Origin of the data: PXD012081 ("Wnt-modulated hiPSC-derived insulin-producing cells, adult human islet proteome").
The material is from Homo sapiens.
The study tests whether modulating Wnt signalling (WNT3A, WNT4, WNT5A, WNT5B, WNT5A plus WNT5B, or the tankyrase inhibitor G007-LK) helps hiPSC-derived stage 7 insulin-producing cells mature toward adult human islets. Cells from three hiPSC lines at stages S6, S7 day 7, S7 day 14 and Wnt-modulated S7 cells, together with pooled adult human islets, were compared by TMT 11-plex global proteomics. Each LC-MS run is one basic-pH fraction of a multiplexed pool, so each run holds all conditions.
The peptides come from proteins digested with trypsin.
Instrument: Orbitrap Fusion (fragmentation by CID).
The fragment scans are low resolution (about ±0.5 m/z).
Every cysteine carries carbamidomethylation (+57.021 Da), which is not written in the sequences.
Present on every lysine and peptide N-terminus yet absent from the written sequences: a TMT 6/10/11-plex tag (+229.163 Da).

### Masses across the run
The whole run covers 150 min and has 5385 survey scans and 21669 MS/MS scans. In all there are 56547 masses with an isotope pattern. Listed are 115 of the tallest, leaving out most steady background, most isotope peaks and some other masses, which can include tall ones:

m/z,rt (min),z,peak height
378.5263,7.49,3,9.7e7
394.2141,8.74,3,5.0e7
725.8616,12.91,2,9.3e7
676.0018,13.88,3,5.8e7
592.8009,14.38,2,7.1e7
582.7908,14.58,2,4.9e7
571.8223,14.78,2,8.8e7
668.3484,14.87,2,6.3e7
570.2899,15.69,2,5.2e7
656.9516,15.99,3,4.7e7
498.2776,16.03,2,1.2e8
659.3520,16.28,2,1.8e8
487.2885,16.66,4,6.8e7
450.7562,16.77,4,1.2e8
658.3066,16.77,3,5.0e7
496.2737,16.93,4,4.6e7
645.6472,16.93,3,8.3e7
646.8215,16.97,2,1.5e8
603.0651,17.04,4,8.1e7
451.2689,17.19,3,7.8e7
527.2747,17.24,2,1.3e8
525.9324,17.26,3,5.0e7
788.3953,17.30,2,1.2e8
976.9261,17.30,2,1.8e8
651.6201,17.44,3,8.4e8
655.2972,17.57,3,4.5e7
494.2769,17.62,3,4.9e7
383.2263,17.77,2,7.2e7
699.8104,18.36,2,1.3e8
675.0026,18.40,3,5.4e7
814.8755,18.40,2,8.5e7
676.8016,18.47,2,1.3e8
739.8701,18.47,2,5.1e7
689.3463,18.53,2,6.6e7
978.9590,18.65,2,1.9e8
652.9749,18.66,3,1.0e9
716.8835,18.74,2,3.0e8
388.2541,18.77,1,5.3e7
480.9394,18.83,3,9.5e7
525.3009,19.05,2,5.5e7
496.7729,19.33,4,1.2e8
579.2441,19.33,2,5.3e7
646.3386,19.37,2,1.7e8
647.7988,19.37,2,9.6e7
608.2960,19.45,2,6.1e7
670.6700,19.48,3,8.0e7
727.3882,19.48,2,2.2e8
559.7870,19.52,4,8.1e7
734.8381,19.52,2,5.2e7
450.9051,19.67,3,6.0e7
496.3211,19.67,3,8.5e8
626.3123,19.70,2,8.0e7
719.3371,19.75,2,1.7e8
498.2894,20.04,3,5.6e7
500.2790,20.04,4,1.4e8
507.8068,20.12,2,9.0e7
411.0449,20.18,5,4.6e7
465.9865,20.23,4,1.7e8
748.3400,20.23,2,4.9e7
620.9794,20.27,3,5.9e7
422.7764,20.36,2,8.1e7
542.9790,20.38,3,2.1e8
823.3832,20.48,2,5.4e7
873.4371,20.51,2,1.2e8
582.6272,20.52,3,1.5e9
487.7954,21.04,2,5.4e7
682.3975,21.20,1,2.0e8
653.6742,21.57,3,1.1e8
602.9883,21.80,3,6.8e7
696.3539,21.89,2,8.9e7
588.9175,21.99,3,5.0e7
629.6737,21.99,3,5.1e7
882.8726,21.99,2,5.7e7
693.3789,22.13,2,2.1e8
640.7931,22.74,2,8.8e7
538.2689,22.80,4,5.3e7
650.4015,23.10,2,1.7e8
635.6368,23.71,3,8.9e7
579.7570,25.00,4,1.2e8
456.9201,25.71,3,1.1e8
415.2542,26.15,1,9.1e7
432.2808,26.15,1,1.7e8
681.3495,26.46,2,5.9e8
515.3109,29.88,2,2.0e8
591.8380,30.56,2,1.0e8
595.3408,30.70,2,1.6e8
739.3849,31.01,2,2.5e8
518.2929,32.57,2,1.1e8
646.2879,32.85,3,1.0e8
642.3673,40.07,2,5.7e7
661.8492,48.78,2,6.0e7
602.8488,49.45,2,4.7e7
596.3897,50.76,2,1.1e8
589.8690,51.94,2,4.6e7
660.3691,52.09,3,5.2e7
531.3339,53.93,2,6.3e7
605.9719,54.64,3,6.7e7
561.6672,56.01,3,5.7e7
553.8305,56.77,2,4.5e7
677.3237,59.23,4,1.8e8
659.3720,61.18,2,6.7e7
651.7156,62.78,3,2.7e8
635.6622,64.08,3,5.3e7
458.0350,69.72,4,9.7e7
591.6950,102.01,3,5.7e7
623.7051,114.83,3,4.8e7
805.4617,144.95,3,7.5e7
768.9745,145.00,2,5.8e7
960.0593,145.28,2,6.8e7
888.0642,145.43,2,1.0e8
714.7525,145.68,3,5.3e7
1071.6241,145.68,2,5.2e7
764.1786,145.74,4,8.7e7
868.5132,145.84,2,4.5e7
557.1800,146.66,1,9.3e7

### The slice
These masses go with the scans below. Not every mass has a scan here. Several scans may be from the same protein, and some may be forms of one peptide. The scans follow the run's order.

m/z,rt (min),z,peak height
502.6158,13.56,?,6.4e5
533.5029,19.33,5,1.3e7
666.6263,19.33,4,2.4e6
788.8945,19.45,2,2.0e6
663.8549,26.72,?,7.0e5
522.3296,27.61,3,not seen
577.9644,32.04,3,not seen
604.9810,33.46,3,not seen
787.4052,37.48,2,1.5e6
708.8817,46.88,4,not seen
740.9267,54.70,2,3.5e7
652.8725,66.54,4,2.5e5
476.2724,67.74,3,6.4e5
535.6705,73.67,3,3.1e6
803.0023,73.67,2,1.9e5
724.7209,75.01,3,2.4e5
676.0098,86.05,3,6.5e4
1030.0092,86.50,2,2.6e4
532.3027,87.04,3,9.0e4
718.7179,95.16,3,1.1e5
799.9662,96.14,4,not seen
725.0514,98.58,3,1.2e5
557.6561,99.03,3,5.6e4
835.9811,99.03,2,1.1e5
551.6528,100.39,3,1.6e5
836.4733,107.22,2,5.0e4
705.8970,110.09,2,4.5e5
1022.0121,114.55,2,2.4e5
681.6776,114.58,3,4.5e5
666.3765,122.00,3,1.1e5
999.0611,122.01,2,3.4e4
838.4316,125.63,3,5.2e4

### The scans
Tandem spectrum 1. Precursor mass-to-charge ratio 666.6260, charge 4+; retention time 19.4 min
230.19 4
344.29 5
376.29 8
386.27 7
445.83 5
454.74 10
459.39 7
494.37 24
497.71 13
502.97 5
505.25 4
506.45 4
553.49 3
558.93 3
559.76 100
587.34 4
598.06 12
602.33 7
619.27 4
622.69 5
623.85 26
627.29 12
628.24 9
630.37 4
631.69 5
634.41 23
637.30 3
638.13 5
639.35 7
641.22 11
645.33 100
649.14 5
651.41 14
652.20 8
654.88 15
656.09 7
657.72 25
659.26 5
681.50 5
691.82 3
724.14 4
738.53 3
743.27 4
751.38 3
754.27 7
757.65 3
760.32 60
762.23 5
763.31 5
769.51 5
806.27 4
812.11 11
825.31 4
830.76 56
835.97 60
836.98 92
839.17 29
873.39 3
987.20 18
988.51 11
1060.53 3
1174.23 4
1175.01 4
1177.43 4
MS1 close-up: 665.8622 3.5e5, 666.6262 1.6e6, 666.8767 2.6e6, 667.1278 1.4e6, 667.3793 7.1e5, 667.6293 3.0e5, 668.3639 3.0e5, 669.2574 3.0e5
Annotated peaks: 376.29 = y1 +K, 459.39 = y4^2+ +PSK, 502.97 = y5^2+ +S, 681.50 = y6^2+ +K, 497.71 = y7^3+ +E, 839.17 = y9^2+ +GE, 559.76 = y9^3+, 598.06 = y10^3+ +D, 641.22 = y11^3+ +E, 760.32 = y14^3+ +PME, 386.27 = b1 +R, 743.27 = b4 +PME, 494.37 = b6^2+ +ED, 587.34 = b8^2+ +GE, 830.76 = b10^2+ +EK
Match: RPMEEDGEEKSPSKK, 99%
From: Interleukin enhancer-binding factor 3 (ILF3, Q12906)

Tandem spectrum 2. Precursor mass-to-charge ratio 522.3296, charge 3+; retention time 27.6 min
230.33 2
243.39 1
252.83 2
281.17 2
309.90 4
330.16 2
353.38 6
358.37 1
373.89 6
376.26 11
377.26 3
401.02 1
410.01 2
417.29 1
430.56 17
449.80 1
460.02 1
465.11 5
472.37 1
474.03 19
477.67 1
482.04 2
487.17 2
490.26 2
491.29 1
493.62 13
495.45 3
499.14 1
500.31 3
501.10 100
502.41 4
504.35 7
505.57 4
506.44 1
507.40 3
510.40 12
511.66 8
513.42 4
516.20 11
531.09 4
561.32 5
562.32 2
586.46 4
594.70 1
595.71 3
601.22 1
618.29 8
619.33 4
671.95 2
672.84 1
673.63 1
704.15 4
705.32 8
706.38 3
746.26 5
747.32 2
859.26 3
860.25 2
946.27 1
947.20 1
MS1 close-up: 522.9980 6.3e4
Annotated peaks: 376.26 = y1 +K, 618.29 = y3 +LE, 309.90 = y3^2+, 410.01 = y5^2+ +VT, 474.03 = b4^2+, 531.09 = b5^2+ +L, 377.26 = y1 iso1, 619.33 = y3 iso1
Match: KCVTLEK, 90%
From: E3 ubiquitin-protein ligase RNF212B (RNF212B, A8MTL3)

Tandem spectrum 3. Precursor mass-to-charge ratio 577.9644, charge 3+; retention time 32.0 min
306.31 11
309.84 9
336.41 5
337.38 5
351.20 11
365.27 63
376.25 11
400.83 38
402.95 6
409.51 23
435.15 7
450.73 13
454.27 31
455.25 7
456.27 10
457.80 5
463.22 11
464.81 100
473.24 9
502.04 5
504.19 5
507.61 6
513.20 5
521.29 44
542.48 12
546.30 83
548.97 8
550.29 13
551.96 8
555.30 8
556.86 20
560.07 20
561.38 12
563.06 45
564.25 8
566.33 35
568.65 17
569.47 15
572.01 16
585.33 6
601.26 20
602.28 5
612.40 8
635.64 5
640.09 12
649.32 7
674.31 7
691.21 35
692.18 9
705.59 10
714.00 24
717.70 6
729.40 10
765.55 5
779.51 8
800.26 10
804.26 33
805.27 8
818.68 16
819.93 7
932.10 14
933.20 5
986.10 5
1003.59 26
Annotated peaks: 306.31 = y2 +MR, 435.15 = y3 +E, 563.06 = y4 +Q, 691.21 = y5 +Q, 804.26 = y6 +L, 402.95 = y6^2+, 1003.59 = y8 +AQ, 566.33 = y9^2+ +Q, 454.27 = b2 +SH, 601.26 = b3 +F, 729.40 = b4 +Q, 365.27 = b4^2+, 800.26 = b5 +A, 400.83 = b5^2+, 464.81 = b6^2+ +Q, 521.29 = b7^2+ +L, 585.33 = b8^2+ +Q, 649.32 = b9^2+ +Q, 714.00 = b10^2+ +E, 779.51 = b11^2+ +M, 572.01 = parent-H2O^3+, 455.25 = b2 iso1, 564.25 = y4 iso1, 602.28 = b3 iso1, 692.18 = y5 iso1, 805.27 = y6 iso1
Match: SHFQAQLQQEMR, 99%
From: GRIP and coiled-coil domain-containing protein 1 (GCC1, Q96CN9)

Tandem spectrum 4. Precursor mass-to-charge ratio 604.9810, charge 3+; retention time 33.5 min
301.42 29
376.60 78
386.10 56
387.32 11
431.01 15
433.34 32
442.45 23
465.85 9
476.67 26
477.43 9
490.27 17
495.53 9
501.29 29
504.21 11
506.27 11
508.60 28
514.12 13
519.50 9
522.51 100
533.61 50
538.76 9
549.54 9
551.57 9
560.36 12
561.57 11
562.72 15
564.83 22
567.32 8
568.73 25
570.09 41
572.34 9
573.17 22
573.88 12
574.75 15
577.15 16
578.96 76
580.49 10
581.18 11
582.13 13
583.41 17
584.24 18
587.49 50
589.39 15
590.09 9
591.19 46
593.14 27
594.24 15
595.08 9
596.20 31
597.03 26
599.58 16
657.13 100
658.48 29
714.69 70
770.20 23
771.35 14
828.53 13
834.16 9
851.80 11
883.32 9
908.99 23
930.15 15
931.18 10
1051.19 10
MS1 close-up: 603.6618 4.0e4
Annotated peaks: 386.10 = y3 +PNR, 657.13 = y6 +GVD, 465.85 = y8^2+ +CI, 883.32 = b7, 578.96 = b9^2+ +CI, 714.69 = b12^2+ +GVD, 582.13 = y5-H2O, 522.51 = y9^2+ or b8^2+, 770.20 = y7 or b6
Match: SHTAGSLCIGVDPNR, 95%
From: Carboxypeptidase A1 (CPA1, P15085)

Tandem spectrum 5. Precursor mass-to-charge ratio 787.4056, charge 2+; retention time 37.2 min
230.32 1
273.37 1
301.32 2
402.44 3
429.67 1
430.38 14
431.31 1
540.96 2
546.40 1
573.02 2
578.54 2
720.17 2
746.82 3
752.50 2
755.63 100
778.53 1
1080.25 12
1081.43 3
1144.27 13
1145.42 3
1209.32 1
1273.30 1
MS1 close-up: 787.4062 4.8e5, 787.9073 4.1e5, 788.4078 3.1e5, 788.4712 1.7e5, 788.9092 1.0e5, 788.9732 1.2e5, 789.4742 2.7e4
Annotated peaks: 1144.27 = y10, 573.02 = y10^2+, 301.32 = b1 +A, 430.38 = b2 +E, 752.50 = b5 +PPQ, 273.37 = a1, 431.31 = b2 iso1, 1145.42 = y10 iso1
Match: AEPPQAM(ox)NALMR, 70%; alternatively AEPPQAMNALM(ox)R, 20%
From: Interleukin enhancer-binding factor 3 (ILF3, Q12906)

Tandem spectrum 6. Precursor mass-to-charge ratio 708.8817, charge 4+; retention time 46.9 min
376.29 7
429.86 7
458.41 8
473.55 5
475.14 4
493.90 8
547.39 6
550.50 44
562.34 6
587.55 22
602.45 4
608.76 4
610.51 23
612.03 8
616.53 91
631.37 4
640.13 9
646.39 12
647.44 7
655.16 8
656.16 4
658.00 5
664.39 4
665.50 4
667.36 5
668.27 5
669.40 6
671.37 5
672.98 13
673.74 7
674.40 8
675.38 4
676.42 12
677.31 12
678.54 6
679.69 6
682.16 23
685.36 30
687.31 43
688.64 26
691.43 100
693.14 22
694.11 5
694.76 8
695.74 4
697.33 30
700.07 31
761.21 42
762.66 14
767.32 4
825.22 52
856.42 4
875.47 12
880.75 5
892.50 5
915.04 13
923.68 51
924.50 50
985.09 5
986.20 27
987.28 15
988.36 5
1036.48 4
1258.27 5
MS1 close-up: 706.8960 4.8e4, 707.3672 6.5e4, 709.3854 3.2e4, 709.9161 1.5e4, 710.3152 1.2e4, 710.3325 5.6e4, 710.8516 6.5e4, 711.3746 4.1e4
Annotated peaks: 825.22 = y13^2+, 550.50 = y13^3+, 875.47 = y14^2+ +T, 923.68 = y15^2+ +P, 616.53 = y15^3+, 640.13 = y16^3+ +A, 1036.48 = y18^2+ +PG, 691.43 = y18^3+, 762.66 = y20^3+ +VD, 646.39 = b4, 761.21 = b5 +D, 986.20 = b8 +PGA, 915.04 = y15-H2O^2+ or b7, 987.28 = b8 iso1
Match: M(ox)VAVDPGAPTPEEHAQGAVTKPR, 90%
From: Inositol-trisphosphate 3-kinase C (ITPKC, Q96DU7)

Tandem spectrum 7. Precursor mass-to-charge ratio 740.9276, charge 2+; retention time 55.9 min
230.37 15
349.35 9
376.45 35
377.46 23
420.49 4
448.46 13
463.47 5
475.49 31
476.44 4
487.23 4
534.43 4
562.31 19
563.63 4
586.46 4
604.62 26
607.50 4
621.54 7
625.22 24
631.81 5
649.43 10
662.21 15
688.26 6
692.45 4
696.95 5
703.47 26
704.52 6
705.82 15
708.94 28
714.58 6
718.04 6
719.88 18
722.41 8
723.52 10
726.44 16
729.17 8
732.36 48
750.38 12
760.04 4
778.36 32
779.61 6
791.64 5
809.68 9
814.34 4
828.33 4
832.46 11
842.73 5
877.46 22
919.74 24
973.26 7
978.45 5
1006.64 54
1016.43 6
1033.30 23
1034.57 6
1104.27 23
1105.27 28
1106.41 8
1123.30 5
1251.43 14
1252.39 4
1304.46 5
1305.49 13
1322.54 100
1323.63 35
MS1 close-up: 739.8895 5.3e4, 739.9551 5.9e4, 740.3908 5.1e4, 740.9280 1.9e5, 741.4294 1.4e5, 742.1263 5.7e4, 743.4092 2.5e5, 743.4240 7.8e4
Annotated peaks: 376.45 = y1 +K, 475.49 = y2 +V, 604.62 = y3 +E, 703.47 = y4 +V, 832.46 = y5 +E, 919.74 = y6 +S, 448.46 = b2 +FA, 562.31 = b3 +N, 649.43 = b4 +S, 778.36 = b5 +E, 877.46 = b6 +V, 1006.64 = b7 +E, 586.46 = y3-H2O, 1016.43 = y7-NH3, 349.35 = a1, 420.49 = a2, 534.43 = a3, 750.38 = a5, 978.45 = a7, 732.36 = parent-H2O^2+, 476.44 = y2 iso1, 704.52 = y4 iso1
Match: FANSEVEVK, 99%
From: Carboxypeptidase A1 (CPA1, P15085)

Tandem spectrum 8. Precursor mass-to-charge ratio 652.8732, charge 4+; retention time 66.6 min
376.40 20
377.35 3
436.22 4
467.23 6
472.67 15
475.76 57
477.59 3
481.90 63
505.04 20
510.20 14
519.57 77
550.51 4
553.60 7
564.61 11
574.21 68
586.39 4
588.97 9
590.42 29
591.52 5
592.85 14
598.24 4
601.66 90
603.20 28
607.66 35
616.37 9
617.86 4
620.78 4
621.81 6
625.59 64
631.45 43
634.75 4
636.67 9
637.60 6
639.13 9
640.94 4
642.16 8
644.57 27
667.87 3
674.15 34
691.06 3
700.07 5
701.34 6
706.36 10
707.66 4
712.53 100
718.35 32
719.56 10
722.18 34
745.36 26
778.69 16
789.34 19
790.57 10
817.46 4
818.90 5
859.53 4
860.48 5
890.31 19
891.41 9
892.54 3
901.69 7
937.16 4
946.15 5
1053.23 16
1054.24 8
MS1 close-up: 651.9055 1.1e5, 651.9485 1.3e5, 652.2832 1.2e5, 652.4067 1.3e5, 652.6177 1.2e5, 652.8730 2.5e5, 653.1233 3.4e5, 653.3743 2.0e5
Annotated peaks: 376.40 = y1 +K, 590.42 = y3 +DV, 718.35 = y4 +Q, 789.34 = y5 +A, 890.31 = y6 +T, 505.04 = b5^2+, 603.20 = b7^2+ +PV, 722.18 = b9^2+ +TH, 481.90 = b9^3+, 778.69 = b10^2+ +I, 519.57 = b10^3+, 607.66 = b12^3+ +YT, 946.15 = b13^2+ +A, 631.45 = b13^3+, 745.36 = b16^3+ +QDV, 616.37 = a2, 644.57 = b2 or b8-H2O^2+, 377.35 = y1 iso1, 591.52 = y3 iso1, 891.41 = y6 iso1
Match: KGSYNPVTHIYTAQDVK, 99%
From: Beta-hexosaminidase subunit alpha (HEXA, P06865)

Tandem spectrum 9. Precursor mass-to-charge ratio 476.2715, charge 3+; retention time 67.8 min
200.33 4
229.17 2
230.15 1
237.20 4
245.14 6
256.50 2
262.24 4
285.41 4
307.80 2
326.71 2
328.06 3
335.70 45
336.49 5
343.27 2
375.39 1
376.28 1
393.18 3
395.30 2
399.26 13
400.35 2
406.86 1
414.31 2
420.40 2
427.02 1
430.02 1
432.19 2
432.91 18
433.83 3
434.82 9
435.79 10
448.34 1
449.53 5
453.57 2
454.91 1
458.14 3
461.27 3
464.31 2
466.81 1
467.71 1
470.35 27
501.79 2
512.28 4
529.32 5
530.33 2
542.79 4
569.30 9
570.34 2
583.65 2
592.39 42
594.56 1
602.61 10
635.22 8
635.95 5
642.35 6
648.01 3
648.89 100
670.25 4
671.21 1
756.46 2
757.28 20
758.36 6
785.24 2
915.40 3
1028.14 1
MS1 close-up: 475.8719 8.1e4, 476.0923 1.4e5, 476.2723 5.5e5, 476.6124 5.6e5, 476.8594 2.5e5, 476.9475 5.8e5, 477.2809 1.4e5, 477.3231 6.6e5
Annotated peaks: 262.24 = y2 +SR, 399.26 = y3 +H, 200.33 = y3^2+, 512.28 = y4 +I, 569.30 = y5 +G, 285.41 = y5^2+, 670.25 = y6 +T, 335.70 = y6^2+, 785.24 = y7 +D, 393.18 = y7^2+, 542.79 = y9^2+ +WI, 529.32 = b2 +IW, 642.35 = b3 +I, 757.28 = b4 +D, 915.40 = b6 +TG, 245.14 = y2-NH3, 470.35 = parent-H2O^3+, 400.35 = y3 iso1, 530.33 = b2 iso1, 570.34 = y5 iso1, 671.21 = y6 iso1, 758.36 = b4 iso1
Match: IWIDTGIHSR, 99%
From: Carboxypeptidase A1 (CPA1, P15085) (or a close relative)

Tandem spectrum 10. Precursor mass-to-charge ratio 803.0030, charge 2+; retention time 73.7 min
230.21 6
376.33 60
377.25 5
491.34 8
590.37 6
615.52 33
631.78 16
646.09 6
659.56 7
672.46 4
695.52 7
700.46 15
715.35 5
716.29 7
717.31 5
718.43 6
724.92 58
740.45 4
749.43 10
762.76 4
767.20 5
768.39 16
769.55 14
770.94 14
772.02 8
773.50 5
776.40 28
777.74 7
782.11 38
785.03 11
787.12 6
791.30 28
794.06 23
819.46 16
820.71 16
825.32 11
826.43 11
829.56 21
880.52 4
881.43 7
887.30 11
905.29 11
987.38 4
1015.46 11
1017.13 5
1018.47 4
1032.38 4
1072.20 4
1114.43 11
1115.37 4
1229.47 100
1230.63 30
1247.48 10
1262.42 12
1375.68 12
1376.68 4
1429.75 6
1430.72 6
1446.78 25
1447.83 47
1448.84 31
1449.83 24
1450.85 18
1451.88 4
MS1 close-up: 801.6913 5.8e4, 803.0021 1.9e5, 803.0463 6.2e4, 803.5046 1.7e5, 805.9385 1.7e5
Annotated peaks: 376.33 = y1 +K, 491.34 = y2 +D, 590.37 = y3 +V, 776.40 = y4 +W, 905.29 = y5 +E, 1262.42 = y6 +K, 631.78 = y6^2+, 700.46 = b2 +IK, 829.56 = b3 +E, 1015.46 = b4 +W, 1114.43 = b5 +V, 1229.47 = b6 +D, 615.52 = b6^2+, 887.30 = y5-H2O, 672.46 = a2, 794.06 = parent-H2O^2+, 377.25 = y1 iso1, 1115.37 = b5 iso1, 1230.63 = b6 iso1
Match: IKEWVDK, 99%
From: Obg-like ATPase 1 (OLA1, Q9NTK5)

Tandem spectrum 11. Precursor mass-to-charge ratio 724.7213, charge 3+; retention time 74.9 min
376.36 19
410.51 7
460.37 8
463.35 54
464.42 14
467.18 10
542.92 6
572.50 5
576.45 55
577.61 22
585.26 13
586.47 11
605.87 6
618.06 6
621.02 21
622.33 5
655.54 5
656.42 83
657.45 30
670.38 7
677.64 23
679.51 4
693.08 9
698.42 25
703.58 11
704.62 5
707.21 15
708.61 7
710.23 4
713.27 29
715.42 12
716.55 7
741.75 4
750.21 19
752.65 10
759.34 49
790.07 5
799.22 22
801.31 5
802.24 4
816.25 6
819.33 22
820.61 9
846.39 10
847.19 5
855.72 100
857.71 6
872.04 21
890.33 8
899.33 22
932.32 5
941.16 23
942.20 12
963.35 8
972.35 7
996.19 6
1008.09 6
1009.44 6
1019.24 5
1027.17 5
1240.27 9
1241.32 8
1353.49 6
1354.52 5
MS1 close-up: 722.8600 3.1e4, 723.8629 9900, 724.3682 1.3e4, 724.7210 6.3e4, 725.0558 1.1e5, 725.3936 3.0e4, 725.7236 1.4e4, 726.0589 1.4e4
Annotated peaks: 376.36 = y1 +K, 463.35 = y2 +S, 576.45 = y3 +L, 410.51 = y5^2+ +DQ, 759.34 = y11^2+, 460.37 = b2 +TE, 656.42 = b4 +PV, 621.02 = b9^2+, 677.64 = b10^2+ +L, 799.22 = b12^2+ +DQ, 855.72 = b13^2+ +L, 899.33 = b14^2+ +S, 790.07 = b12-H2O^2+, 846.39 = b13-H2O^2+, 464.42 = y2 iso1, 577.61 = y3 iso1, 657.45 = b4 iso1
Match: TEPVPDQDELDQLSK, 99%
From: Carboxypeptidase A1 (CPA1, P15085)

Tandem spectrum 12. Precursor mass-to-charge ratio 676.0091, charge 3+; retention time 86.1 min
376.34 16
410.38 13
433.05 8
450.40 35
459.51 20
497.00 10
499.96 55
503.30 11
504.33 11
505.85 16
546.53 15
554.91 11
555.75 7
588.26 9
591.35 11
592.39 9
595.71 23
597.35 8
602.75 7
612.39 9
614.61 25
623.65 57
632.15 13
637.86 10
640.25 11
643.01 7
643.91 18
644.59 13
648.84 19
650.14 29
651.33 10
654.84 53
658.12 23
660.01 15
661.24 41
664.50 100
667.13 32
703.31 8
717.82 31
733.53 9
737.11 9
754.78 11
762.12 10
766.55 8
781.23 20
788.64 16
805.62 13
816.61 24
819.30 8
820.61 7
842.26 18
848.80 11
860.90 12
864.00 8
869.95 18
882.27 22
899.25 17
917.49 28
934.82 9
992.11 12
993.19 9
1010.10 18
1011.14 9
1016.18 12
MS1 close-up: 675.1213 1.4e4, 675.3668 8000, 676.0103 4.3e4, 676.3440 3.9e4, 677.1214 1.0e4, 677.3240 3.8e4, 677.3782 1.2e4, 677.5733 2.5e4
Annotated peaks: 503.30 = y4, 650.14 = y5 +M(ox), 781.23 = y6 +M, 882.27 = y7 +T, 505.85 = y8^2+ +Q, 703.31 = b4, 623.65 = b9^2+, 819.30 = b12^2+ +MM(ox)N, 869.95 = b13^2+ +T, 632.15 = y5-H2O, 499.96 = b7-H2O^2+, 588.26 = a3, 917.49 = b6 or b14-H2O^2+, 651.33 = y5 iso1
Match: QEESITVQTMM(ox)NTLR, 90%; alternatively QEESITVQTM(ox)MNTLR, 5%
From: Secernin-1 (SCRN1, Q12765)

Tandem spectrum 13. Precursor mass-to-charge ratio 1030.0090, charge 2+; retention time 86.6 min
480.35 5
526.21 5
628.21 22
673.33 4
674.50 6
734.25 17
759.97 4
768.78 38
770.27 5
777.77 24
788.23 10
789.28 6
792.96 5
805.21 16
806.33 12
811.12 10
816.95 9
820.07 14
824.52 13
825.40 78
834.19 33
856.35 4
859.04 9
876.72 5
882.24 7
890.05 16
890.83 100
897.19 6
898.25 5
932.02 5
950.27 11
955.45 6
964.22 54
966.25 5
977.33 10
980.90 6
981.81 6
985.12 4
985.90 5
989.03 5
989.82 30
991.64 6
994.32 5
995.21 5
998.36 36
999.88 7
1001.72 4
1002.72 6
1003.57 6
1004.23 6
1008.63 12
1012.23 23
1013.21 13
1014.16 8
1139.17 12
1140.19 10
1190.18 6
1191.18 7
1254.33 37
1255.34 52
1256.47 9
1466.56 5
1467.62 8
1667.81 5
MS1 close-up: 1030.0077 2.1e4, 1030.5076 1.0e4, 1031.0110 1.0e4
Annotated peaks: 805.21 = y7, 480.35 = b2 +HI, 897.19 = b6, 1139.17 = b8 +NQ, 1254.33 = b9 +D, 1466.56 = b11 +PD, 834.19 = b13^2+ +SI, 890.83 = b14^2+ +L, 964.22 = b15^2+ +F, 788.23 = y7-NH3, 994.32 = b7-NH3, 789.28 = y7-NH3 iso1, 1140.19 = b8 iso1
Match: HIAQM(ox)ANQDPDSILFN, 99%
From: H(+)/Cl(-) exchange transporter 5 (CLCN5, P51795)

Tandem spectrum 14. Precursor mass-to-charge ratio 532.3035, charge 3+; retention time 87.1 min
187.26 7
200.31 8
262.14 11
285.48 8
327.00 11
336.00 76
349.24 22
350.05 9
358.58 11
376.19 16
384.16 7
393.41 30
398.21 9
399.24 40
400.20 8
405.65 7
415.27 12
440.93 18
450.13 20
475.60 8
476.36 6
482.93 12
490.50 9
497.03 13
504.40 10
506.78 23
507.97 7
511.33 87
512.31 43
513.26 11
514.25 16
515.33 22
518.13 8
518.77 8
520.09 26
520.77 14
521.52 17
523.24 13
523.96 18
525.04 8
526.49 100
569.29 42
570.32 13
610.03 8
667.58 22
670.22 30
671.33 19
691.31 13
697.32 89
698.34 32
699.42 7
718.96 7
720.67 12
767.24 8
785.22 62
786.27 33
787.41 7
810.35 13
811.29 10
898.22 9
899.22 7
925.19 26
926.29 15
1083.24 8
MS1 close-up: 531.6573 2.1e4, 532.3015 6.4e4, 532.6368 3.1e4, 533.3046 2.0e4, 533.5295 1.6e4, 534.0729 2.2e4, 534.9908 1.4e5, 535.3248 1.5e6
Compared with scan 9, this peptide measures about 168.10 Da heavier. The peaks in common include that scan's y2, y3, y3^2+, y5, y6, y6^2+, y7 and y7^2+. Shifted by that mass: that scan's b2 to 697.32 (b4 here), b3 to 810.35 (b5 here).
Annotated peaks: 262.14 = y2 +SR, 399.24 = y3 +H, 200.31 = y3^2+, 569.29 = y5 +GI, 670.22 = y6 +T, 336.00 = y6^2+, 785.22 = y7 +D, 393.41 = y7^2+, 898.22 = y8 +I, 450.13 = y8^2+, 398.21 = b2 +PA, 511.33 = b3 +I, 697.32 = b4 +W, 810.35 = b5 +I, 514.25 = b7^2+ +DT, 667.58 = b10^2+ +GIH, 767.24 = y7-H2O, 384.16 = y7-H2O^2+, 526.49 = parent-H2O^3+, 400.20 = y3 iso1, 570.32 = y5 iso1, 698.34 = b4 iso1, 786.27 = y7 iso1
Match: PAIWIDTGIHSR, 99%
From: Carboxypeptidase A1 (CPA1, P15085) (or a close relative)

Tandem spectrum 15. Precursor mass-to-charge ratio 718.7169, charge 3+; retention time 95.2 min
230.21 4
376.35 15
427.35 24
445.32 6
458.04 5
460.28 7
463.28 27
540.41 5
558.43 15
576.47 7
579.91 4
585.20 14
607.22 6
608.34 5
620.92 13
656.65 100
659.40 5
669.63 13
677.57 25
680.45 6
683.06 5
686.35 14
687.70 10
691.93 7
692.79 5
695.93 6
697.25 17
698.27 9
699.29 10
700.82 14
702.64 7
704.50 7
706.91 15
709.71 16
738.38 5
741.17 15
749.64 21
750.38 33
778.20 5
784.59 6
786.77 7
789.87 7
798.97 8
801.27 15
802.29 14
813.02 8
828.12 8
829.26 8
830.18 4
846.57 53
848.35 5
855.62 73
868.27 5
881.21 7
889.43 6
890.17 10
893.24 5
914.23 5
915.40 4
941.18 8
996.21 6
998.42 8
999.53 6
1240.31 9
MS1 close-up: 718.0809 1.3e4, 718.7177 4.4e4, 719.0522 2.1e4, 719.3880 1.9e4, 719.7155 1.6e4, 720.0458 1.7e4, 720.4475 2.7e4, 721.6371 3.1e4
Annotated peaks: -
Match: unknown

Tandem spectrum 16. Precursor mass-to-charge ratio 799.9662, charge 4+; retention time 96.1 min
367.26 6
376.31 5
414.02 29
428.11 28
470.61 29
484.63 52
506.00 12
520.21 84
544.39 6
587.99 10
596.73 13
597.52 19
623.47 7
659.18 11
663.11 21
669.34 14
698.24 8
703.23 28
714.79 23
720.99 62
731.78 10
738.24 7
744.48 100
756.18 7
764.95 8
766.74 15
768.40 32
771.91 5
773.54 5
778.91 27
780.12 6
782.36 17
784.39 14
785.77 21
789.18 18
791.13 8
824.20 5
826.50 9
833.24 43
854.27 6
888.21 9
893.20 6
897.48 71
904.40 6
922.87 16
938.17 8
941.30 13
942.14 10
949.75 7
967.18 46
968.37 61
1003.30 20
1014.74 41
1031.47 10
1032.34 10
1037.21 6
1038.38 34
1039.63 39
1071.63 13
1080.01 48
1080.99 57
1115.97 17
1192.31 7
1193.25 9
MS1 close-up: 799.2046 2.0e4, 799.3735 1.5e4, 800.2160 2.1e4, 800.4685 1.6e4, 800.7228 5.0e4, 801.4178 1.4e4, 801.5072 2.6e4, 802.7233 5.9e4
Annotated peaks: 967.18 = y11, 784.39 = y15^2+, 833.24 = y16^2+ +P, 897.48 = y18^2+ +GA, 1003.30 = y20^2+ +PD, 1031.47 = y21^2+ +G, 1080.01 = y22^2+ +P, 854.27 = b4, 1038.38 = b6 +IA, 596.73 = b8^2+ +PG, 766.74 = b12^2+, 893.20 = y10-NH3, 484.63 = b5^2+ or y11^2+, 1115.97 = b17^2+ or y23^2+
Match: KGPLIAPGPDGAPAKGDGPVGLGTPGGR, 99%
From: Sodium- and chloride-dependent creatine transporter 1 (SLC6A8, P48029)

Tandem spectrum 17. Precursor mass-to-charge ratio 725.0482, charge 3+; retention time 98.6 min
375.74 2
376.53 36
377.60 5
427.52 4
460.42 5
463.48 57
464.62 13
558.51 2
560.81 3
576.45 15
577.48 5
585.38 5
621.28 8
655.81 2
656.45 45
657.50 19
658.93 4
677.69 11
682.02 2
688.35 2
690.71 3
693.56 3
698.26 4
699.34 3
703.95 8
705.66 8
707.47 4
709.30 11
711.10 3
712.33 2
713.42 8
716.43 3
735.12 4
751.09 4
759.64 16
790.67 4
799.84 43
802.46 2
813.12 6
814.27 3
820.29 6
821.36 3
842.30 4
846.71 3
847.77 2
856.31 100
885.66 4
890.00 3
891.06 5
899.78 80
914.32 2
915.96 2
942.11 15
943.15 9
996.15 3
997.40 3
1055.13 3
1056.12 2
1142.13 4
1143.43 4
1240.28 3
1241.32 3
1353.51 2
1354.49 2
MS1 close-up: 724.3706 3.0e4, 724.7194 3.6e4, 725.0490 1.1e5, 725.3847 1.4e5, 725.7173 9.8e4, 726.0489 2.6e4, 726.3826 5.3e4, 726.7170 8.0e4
Against scan 11, this peptide measures about 0.98 Da heavier. The peaks in common include that scan's b2, b4, b10^2+, b14^2+, y1, y2, y3 and y11^2+.
Annotated peaks: 376.53 = y1 +K, 463.48 = y2 +S, 576.45 = y3 +L, 705.66 = y4 +Q(deam), 711.10 = y10^2+, 759.64 = y11^2+ +P, 460.42 = b2 +TE, 656.45 = b4 +PV, 677.69 = b10^2+, 735.12 = b11^2+ +D, 799.84 = b12^2+ +Q(deam), 856.31 = b13^2+ +L, 899.78 = b14^2+ +S, 558.51 = y3-H2O, 377.60 = y1 iso1, 464.62 = y2 iso1, 577.48 = y3 iso1, 657.50 = b4 iso1
Match: TEPVPDQDELDQ(deam)LSK, 90%; alternatively TEPVPDQ(deam)DELDQLSK, 5%
From: Carboxypeptidase A1 (CPA1, P15085)

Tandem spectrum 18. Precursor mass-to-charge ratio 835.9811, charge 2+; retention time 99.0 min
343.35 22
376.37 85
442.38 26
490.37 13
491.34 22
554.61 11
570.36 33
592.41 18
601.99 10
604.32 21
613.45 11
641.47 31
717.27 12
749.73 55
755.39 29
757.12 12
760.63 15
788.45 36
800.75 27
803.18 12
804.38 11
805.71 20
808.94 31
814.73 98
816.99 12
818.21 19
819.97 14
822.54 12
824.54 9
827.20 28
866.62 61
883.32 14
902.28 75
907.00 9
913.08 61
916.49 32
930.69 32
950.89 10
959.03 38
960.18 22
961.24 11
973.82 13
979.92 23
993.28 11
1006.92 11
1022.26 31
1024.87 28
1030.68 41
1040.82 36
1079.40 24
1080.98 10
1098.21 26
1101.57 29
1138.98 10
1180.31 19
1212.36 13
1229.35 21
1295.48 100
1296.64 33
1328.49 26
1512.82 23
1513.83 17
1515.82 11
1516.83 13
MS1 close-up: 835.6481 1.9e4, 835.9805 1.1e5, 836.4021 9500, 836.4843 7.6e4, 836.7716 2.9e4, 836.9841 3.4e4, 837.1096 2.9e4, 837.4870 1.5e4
Annotated peaks: 376.37 = y1 +K, 491.34 = y2 +D, 592.41 = y3 +T, 755.39 = y4 +Y, 883.32 = y5 +Q, 1030.68 = y6 +F, 1101.57 = y7 +A, 1328.49 = y9 +VQ, 343.35 = b1 +L, 442.38 = b2 +V, 570.36 = b3 +Q, 641.47 = b4 +A, 788.45 = b5 +F, 916.49 = b6 +Q, 1079.40 = b7 +Y, 1295.48 = b9 +TD, 613.45 = a4, 827.20 = parent-H2O^2+, 1296.64 = b9 iso1
Match: LVQAFQYTDK, 99%
From: Peroxiredoxin-4 (PRDX4, Q13162)

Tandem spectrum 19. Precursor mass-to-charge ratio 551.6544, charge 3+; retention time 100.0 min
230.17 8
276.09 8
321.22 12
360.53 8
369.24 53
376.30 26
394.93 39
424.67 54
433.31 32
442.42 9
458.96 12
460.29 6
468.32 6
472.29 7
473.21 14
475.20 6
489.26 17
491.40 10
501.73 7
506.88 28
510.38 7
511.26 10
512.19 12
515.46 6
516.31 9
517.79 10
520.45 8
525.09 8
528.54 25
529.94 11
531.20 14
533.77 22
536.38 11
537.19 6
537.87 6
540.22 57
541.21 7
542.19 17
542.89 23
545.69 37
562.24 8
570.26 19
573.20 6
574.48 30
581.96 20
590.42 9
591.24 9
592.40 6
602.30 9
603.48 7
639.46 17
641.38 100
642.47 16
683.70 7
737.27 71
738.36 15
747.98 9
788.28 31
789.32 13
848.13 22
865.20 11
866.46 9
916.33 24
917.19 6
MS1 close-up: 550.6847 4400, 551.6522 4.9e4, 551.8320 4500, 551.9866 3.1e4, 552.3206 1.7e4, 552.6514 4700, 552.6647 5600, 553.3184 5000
Against scan 18, the neutral mass is about 18.01 Da lighter. Shared peaks include that scan's b3, b4, b5, b6, y1 and y2. Moved by the same mass: that scan's y3 to 574.48, y4 to 737.27, y5 to 865.20.
Annotated peaks: 376.30 = y1 +K, 491.40 = y2 +D, 574.48 = y3 +T(-h2o), 737.27 = y4 +Y, 369.24 = y4^2+, 865.20 = y5 +Q, 433.31 = y5^2+, 506.88 = y6^2+ +F, 570.26 = b3 +LVQ, 641.38 = b4 +A, 788.28 = b5 +F, 394.93 = b5^2+, 916.33 = b6 +Q, 458.96 = b6^2+, 540.22 = b7^2+ +Y, 581.96 = b8^2+ +T(-h2o), 639.46 = b9^2+ +D, 473.21 = y2-H2O, 542.19 = y7^2+ or a3, 545.69 = parent-H2O^3+, 642.47 = b4 iso1, 738.36 = y4 iso1, 789.32 = b5 iso1, 917.19 = b6 iso1
Match: LVQAFQYT(-h2o)DK, 50%; alternatively LVQAFQYTD(-h2o)K, 40%
From: Peroxiredoxin-4 (PRDX4, Q13162)

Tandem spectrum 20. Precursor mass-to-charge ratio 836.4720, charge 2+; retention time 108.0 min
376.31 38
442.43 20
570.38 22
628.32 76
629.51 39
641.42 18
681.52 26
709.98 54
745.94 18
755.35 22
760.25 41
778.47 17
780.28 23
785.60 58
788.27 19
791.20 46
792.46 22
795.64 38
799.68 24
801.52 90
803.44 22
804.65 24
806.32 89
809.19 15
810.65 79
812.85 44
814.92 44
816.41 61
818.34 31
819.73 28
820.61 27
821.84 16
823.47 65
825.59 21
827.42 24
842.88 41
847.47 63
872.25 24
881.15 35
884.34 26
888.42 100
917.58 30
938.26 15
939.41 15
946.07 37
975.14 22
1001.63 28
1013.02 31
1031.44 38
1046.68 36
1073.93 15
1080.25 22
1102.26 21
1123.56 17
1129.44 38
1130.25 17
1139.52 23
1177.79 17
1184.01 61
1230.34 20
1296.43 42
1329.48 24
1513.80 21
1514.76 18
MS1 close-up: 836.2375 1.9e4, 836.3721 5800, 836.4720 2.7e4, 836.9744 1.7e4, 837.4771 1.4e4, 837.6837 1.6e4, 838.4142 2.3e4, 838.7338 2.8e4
Relative to scan 18, this peptide measures about 0.98 Da heavier. Recurring here: that scan's b2, b3, b4, b5, y1 and y4.
Annotated peaks: 376.31 = y1 +K, 755.35 = y4 +YTD, 884.34 = y5 +Q(deam), 1031.44 = y6 +F, 1102.26 = y7 +A, 1230.34 = y8 +Q, 1329.48 = y9 +V, 442.43 = b2 +LV, 570.38 = b3 +Q, 641.42 = b4 +A, 788.27 = b5 +F, 917.58 = b6 +Q(deam), 1296.43 = b9 +YTD, 827.42 = parent-H2O^2+
Match: LVQAFQ(deam)YTDK, 90%
From: Peroxiredoxin-4 (PRDX4, Q13162)

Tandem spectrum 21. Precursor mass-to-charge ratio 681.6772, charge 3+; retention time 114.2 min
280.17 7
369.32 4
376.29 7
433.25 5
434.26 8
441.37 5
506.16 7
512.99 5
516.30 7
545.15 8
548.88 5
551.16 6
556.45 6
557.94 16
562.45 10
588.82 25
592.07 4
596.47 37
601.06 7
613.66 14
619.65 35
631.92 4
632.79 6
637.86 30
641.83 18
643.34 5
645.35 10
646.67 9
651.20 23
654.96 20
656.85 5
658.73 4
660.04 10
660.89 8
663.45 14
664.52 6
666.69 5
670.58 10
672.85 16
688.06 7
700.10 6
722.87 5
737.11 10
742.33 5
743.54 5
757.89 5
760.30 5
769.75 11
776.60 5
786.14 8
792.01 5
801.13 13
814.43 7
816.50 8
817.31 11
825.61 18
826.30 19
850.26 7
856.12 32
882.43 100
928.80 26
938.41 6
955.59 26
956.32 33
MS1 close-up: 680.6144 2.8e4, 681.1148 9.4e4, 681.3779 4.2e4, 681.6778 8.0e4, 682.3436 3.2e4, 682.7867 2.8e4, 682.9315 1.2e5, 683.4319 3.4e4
Compared with scan 13, the neutral mass is about 15.99 Da lighter. Shifted by that mass, divided by the ion's charge: that scan's b13^2+ to 826.30, b14^2+ to 882.43, b15^2+ to 956.32.
Annotated peaks: 280.17 = y2 +FN, 506.16 = y4 +IL, 562.45 = b8^2+, 619.65 = b9^2+ +D, 769.75 = b12^2+ +PDS, 826.30 = b13^2+ +I, 882.43 = b14^2+ +L, 956.32 = b15^2+ +F
Match: HIAQMANQDPDSILFN, 98%
From: H(+)/Cl(-) exchange transporter 5 (CLCN5, P51795)

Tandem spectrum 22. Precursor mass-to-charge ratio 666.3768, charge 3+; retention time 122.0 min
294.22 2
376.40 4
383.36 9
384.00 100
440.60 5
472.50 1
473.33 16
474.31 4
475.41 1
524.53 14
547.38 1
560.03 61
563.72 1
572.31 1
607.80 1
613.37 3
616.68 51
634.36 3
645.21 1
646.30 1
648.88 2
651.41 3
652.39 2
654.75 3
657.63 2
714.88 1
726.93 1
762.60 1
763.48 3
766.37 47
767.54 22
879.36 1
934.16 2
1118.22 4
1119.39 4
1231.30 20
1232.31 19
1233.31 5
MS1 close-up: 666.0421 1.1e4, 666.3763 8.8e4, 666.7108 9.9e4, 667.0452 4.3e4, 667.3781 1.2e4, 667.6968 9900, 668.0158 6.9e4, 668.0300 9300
Annotated peaks: 473.33 = y2 +PK, 766.37 = y5 +PPV, 384.00 = y5^2+, 934.16 = b7, 524.53 = b8^2+ +L, 1118.22 = b9 +A, 560.03 = b9^2+, 1231.30 = b10 +L, 616.68 = b10^2+, 651.41 = y4-H2O, 474.31 = y2 iso1, 652.39 = y4-H2O iso1, 767.54 = y5 iso1, 1119.39 = b9 iso1, 1232.31 = b10 iso1
Match: SEVCGGDLALPPVPK, 99%
From: Serine/threonine-protein kinase WNK2 (WNK2, Q9Y3S1)

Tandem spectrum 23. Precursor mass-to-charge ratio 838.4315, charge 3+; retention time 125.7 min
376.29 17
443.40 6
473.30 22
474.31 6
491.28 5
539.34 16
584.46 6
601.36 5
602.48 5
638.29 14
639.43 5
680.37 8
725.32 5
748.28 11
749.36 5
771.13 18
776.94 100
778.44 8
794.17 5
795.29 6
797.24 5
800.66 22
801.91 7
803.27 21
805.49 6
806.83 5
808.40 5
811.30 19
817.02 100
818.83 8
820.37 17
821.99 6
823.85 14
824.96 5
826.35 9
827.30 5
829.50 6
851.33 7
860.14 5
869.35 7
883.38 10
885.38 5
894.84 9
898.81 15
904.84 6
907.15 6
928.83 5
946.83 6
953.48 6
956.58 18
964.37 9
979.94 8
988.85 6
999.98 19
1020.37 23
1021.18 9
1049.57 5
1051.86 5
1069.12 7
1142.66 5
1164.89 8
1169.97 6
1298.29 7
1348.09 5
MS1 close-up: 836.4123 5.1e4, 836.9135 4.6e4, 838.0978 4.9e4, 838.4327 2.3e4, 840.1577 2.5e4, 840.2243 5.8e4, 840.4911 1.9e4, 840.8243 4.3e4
Annotated peaks: 376.29 = y1 +K, 473.30 = y2 +P, 601.36 = y3 +Q, 748.28 = y4 +F, 885.38 = y5 +H, 803.27 = y11^2+, 883.38 = b14^2+, 956.58 = b15^2+ +F, 1069.12 = b17^2+ +QP, 1020.37 = b8 or b16^2+, 474.31 = y2 iso1, 749.36 = y4 iso1
Match: SM(ox)GGTLDLYSIDEHFQPK via the M+1 peak, 65%
From: Prolyl 3-hydroxylase OGFOD1 (OGFOD1, Q8N543), if the peptide is right

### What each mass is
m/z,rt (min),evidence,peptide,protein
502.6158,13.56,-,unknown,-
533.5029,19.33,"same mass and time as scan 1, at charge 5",RPMEEDGEEKSPSKK,ILF3
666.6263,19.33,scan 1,RPMEEDGEEKSPSKK,ILF3
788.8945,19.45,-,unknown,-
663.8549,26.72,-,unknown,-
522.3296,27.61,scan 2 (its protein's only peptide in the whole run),KCVTLEK,RNF212B (rests on one peptide)
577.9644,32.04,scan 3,SHFQAQLQQEMR,GCC1
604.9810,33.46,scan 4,SHTAGSLCIGVDPNR,CPA1
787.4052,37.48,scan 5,AEPPQAM(ox)NALMR (site uncertain),ILF3
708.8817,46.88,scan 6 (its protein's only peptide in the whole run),M(ox)VAVDPGAPTPEEHAQGAVTKPR,ITPKC (rests on one peptide)
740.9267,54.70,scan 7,FANSEVEVK,CPA1
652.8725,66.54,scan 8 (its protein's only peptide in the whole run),KGSYNPVTHIYTAQDVK,HEXA (rests on one peptide)
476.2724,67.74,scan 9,IWIDTGIHSR,CPA1 (or a close relative)
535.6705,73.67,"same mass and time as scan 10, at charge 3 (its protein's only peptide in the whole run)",IKEWVDK,OLA1 (rests on one peptide)
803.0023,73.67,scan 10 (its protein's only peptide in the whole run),IKEWVDK,OLA1 (rests on one peptide)
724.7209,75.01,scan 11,TEPVPDQDELDQLSK,CPA1
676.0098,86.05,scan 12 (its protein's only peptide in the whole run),QEESITVQTMM(ox)NTLR (site uncertain),SCRN1 (rests on one peptide)
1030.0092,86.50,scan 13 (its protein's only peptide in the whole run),HIAQM(ox)ANQDPDSILFN,CLCN5 (rests on one peptide)
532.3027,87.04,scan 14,PAIWIDTGIHSR,CPA1 (or a close relative)
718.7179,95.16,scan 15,unknown,-
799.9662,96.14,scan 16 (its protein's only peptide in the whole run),KGPLIAPGPDGAPAKGDGPVGLGTPGGR,SLC6A8 (rests on one peptide)
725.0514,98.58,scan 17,TEPVPDQDELDQ(deam)LSK (site uncertain),CPA1
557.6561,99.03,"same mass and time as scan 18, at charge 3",LVQAFQYTDK,PRDX4
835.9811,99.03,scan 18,LVQAFQYTDK,PRDX4
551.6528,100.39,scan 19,LVQAFQYT(-h2o)DK (site uncertain),PRDX4
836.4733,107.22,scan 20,LVQAFQ(deam)YTDK,PRDX4
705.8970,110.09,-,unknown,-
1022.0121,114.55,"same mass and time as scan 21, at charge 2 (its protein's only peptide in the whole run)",HIAQMANQDPDSILFN,CLCN5 (rests on one peptide)
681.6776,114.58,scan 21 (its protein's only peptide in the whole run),HIAQMANQDPDSILFN,CLCN5 (rests on one peptide)
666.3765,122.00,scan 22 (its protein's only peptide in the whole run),SEVCGGDLALPPVPK,WNK2 (rests on one peptide)
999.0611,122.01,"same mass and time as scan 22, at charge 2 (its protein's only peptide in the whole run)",SEVCGGDLALPPVPK,WNK2 (rests on one peptide)
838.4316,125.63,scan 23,SM(ox)GGTLDLYSIDEHFQPK via the M+1 peak (uncertain),"OGFOD1, if the peptide is right"

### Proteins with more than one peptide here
- Scans 1 and 5: 2 peptides of Interleukin enhancer-binding factor 3 (ILF3, Q12906). These scans cover residues 372-386 and 397-408 of its 894 residues.
- Scans 4, 7, 9, 11, 14 and 17: 5 peptides of Carboxypeptidase A1 (CPA1, P15085). These scans cover residues 170-181, 241-255, 279-287 and 320-334 of its 419 residues. 2 of the peptides could also come from a close relative.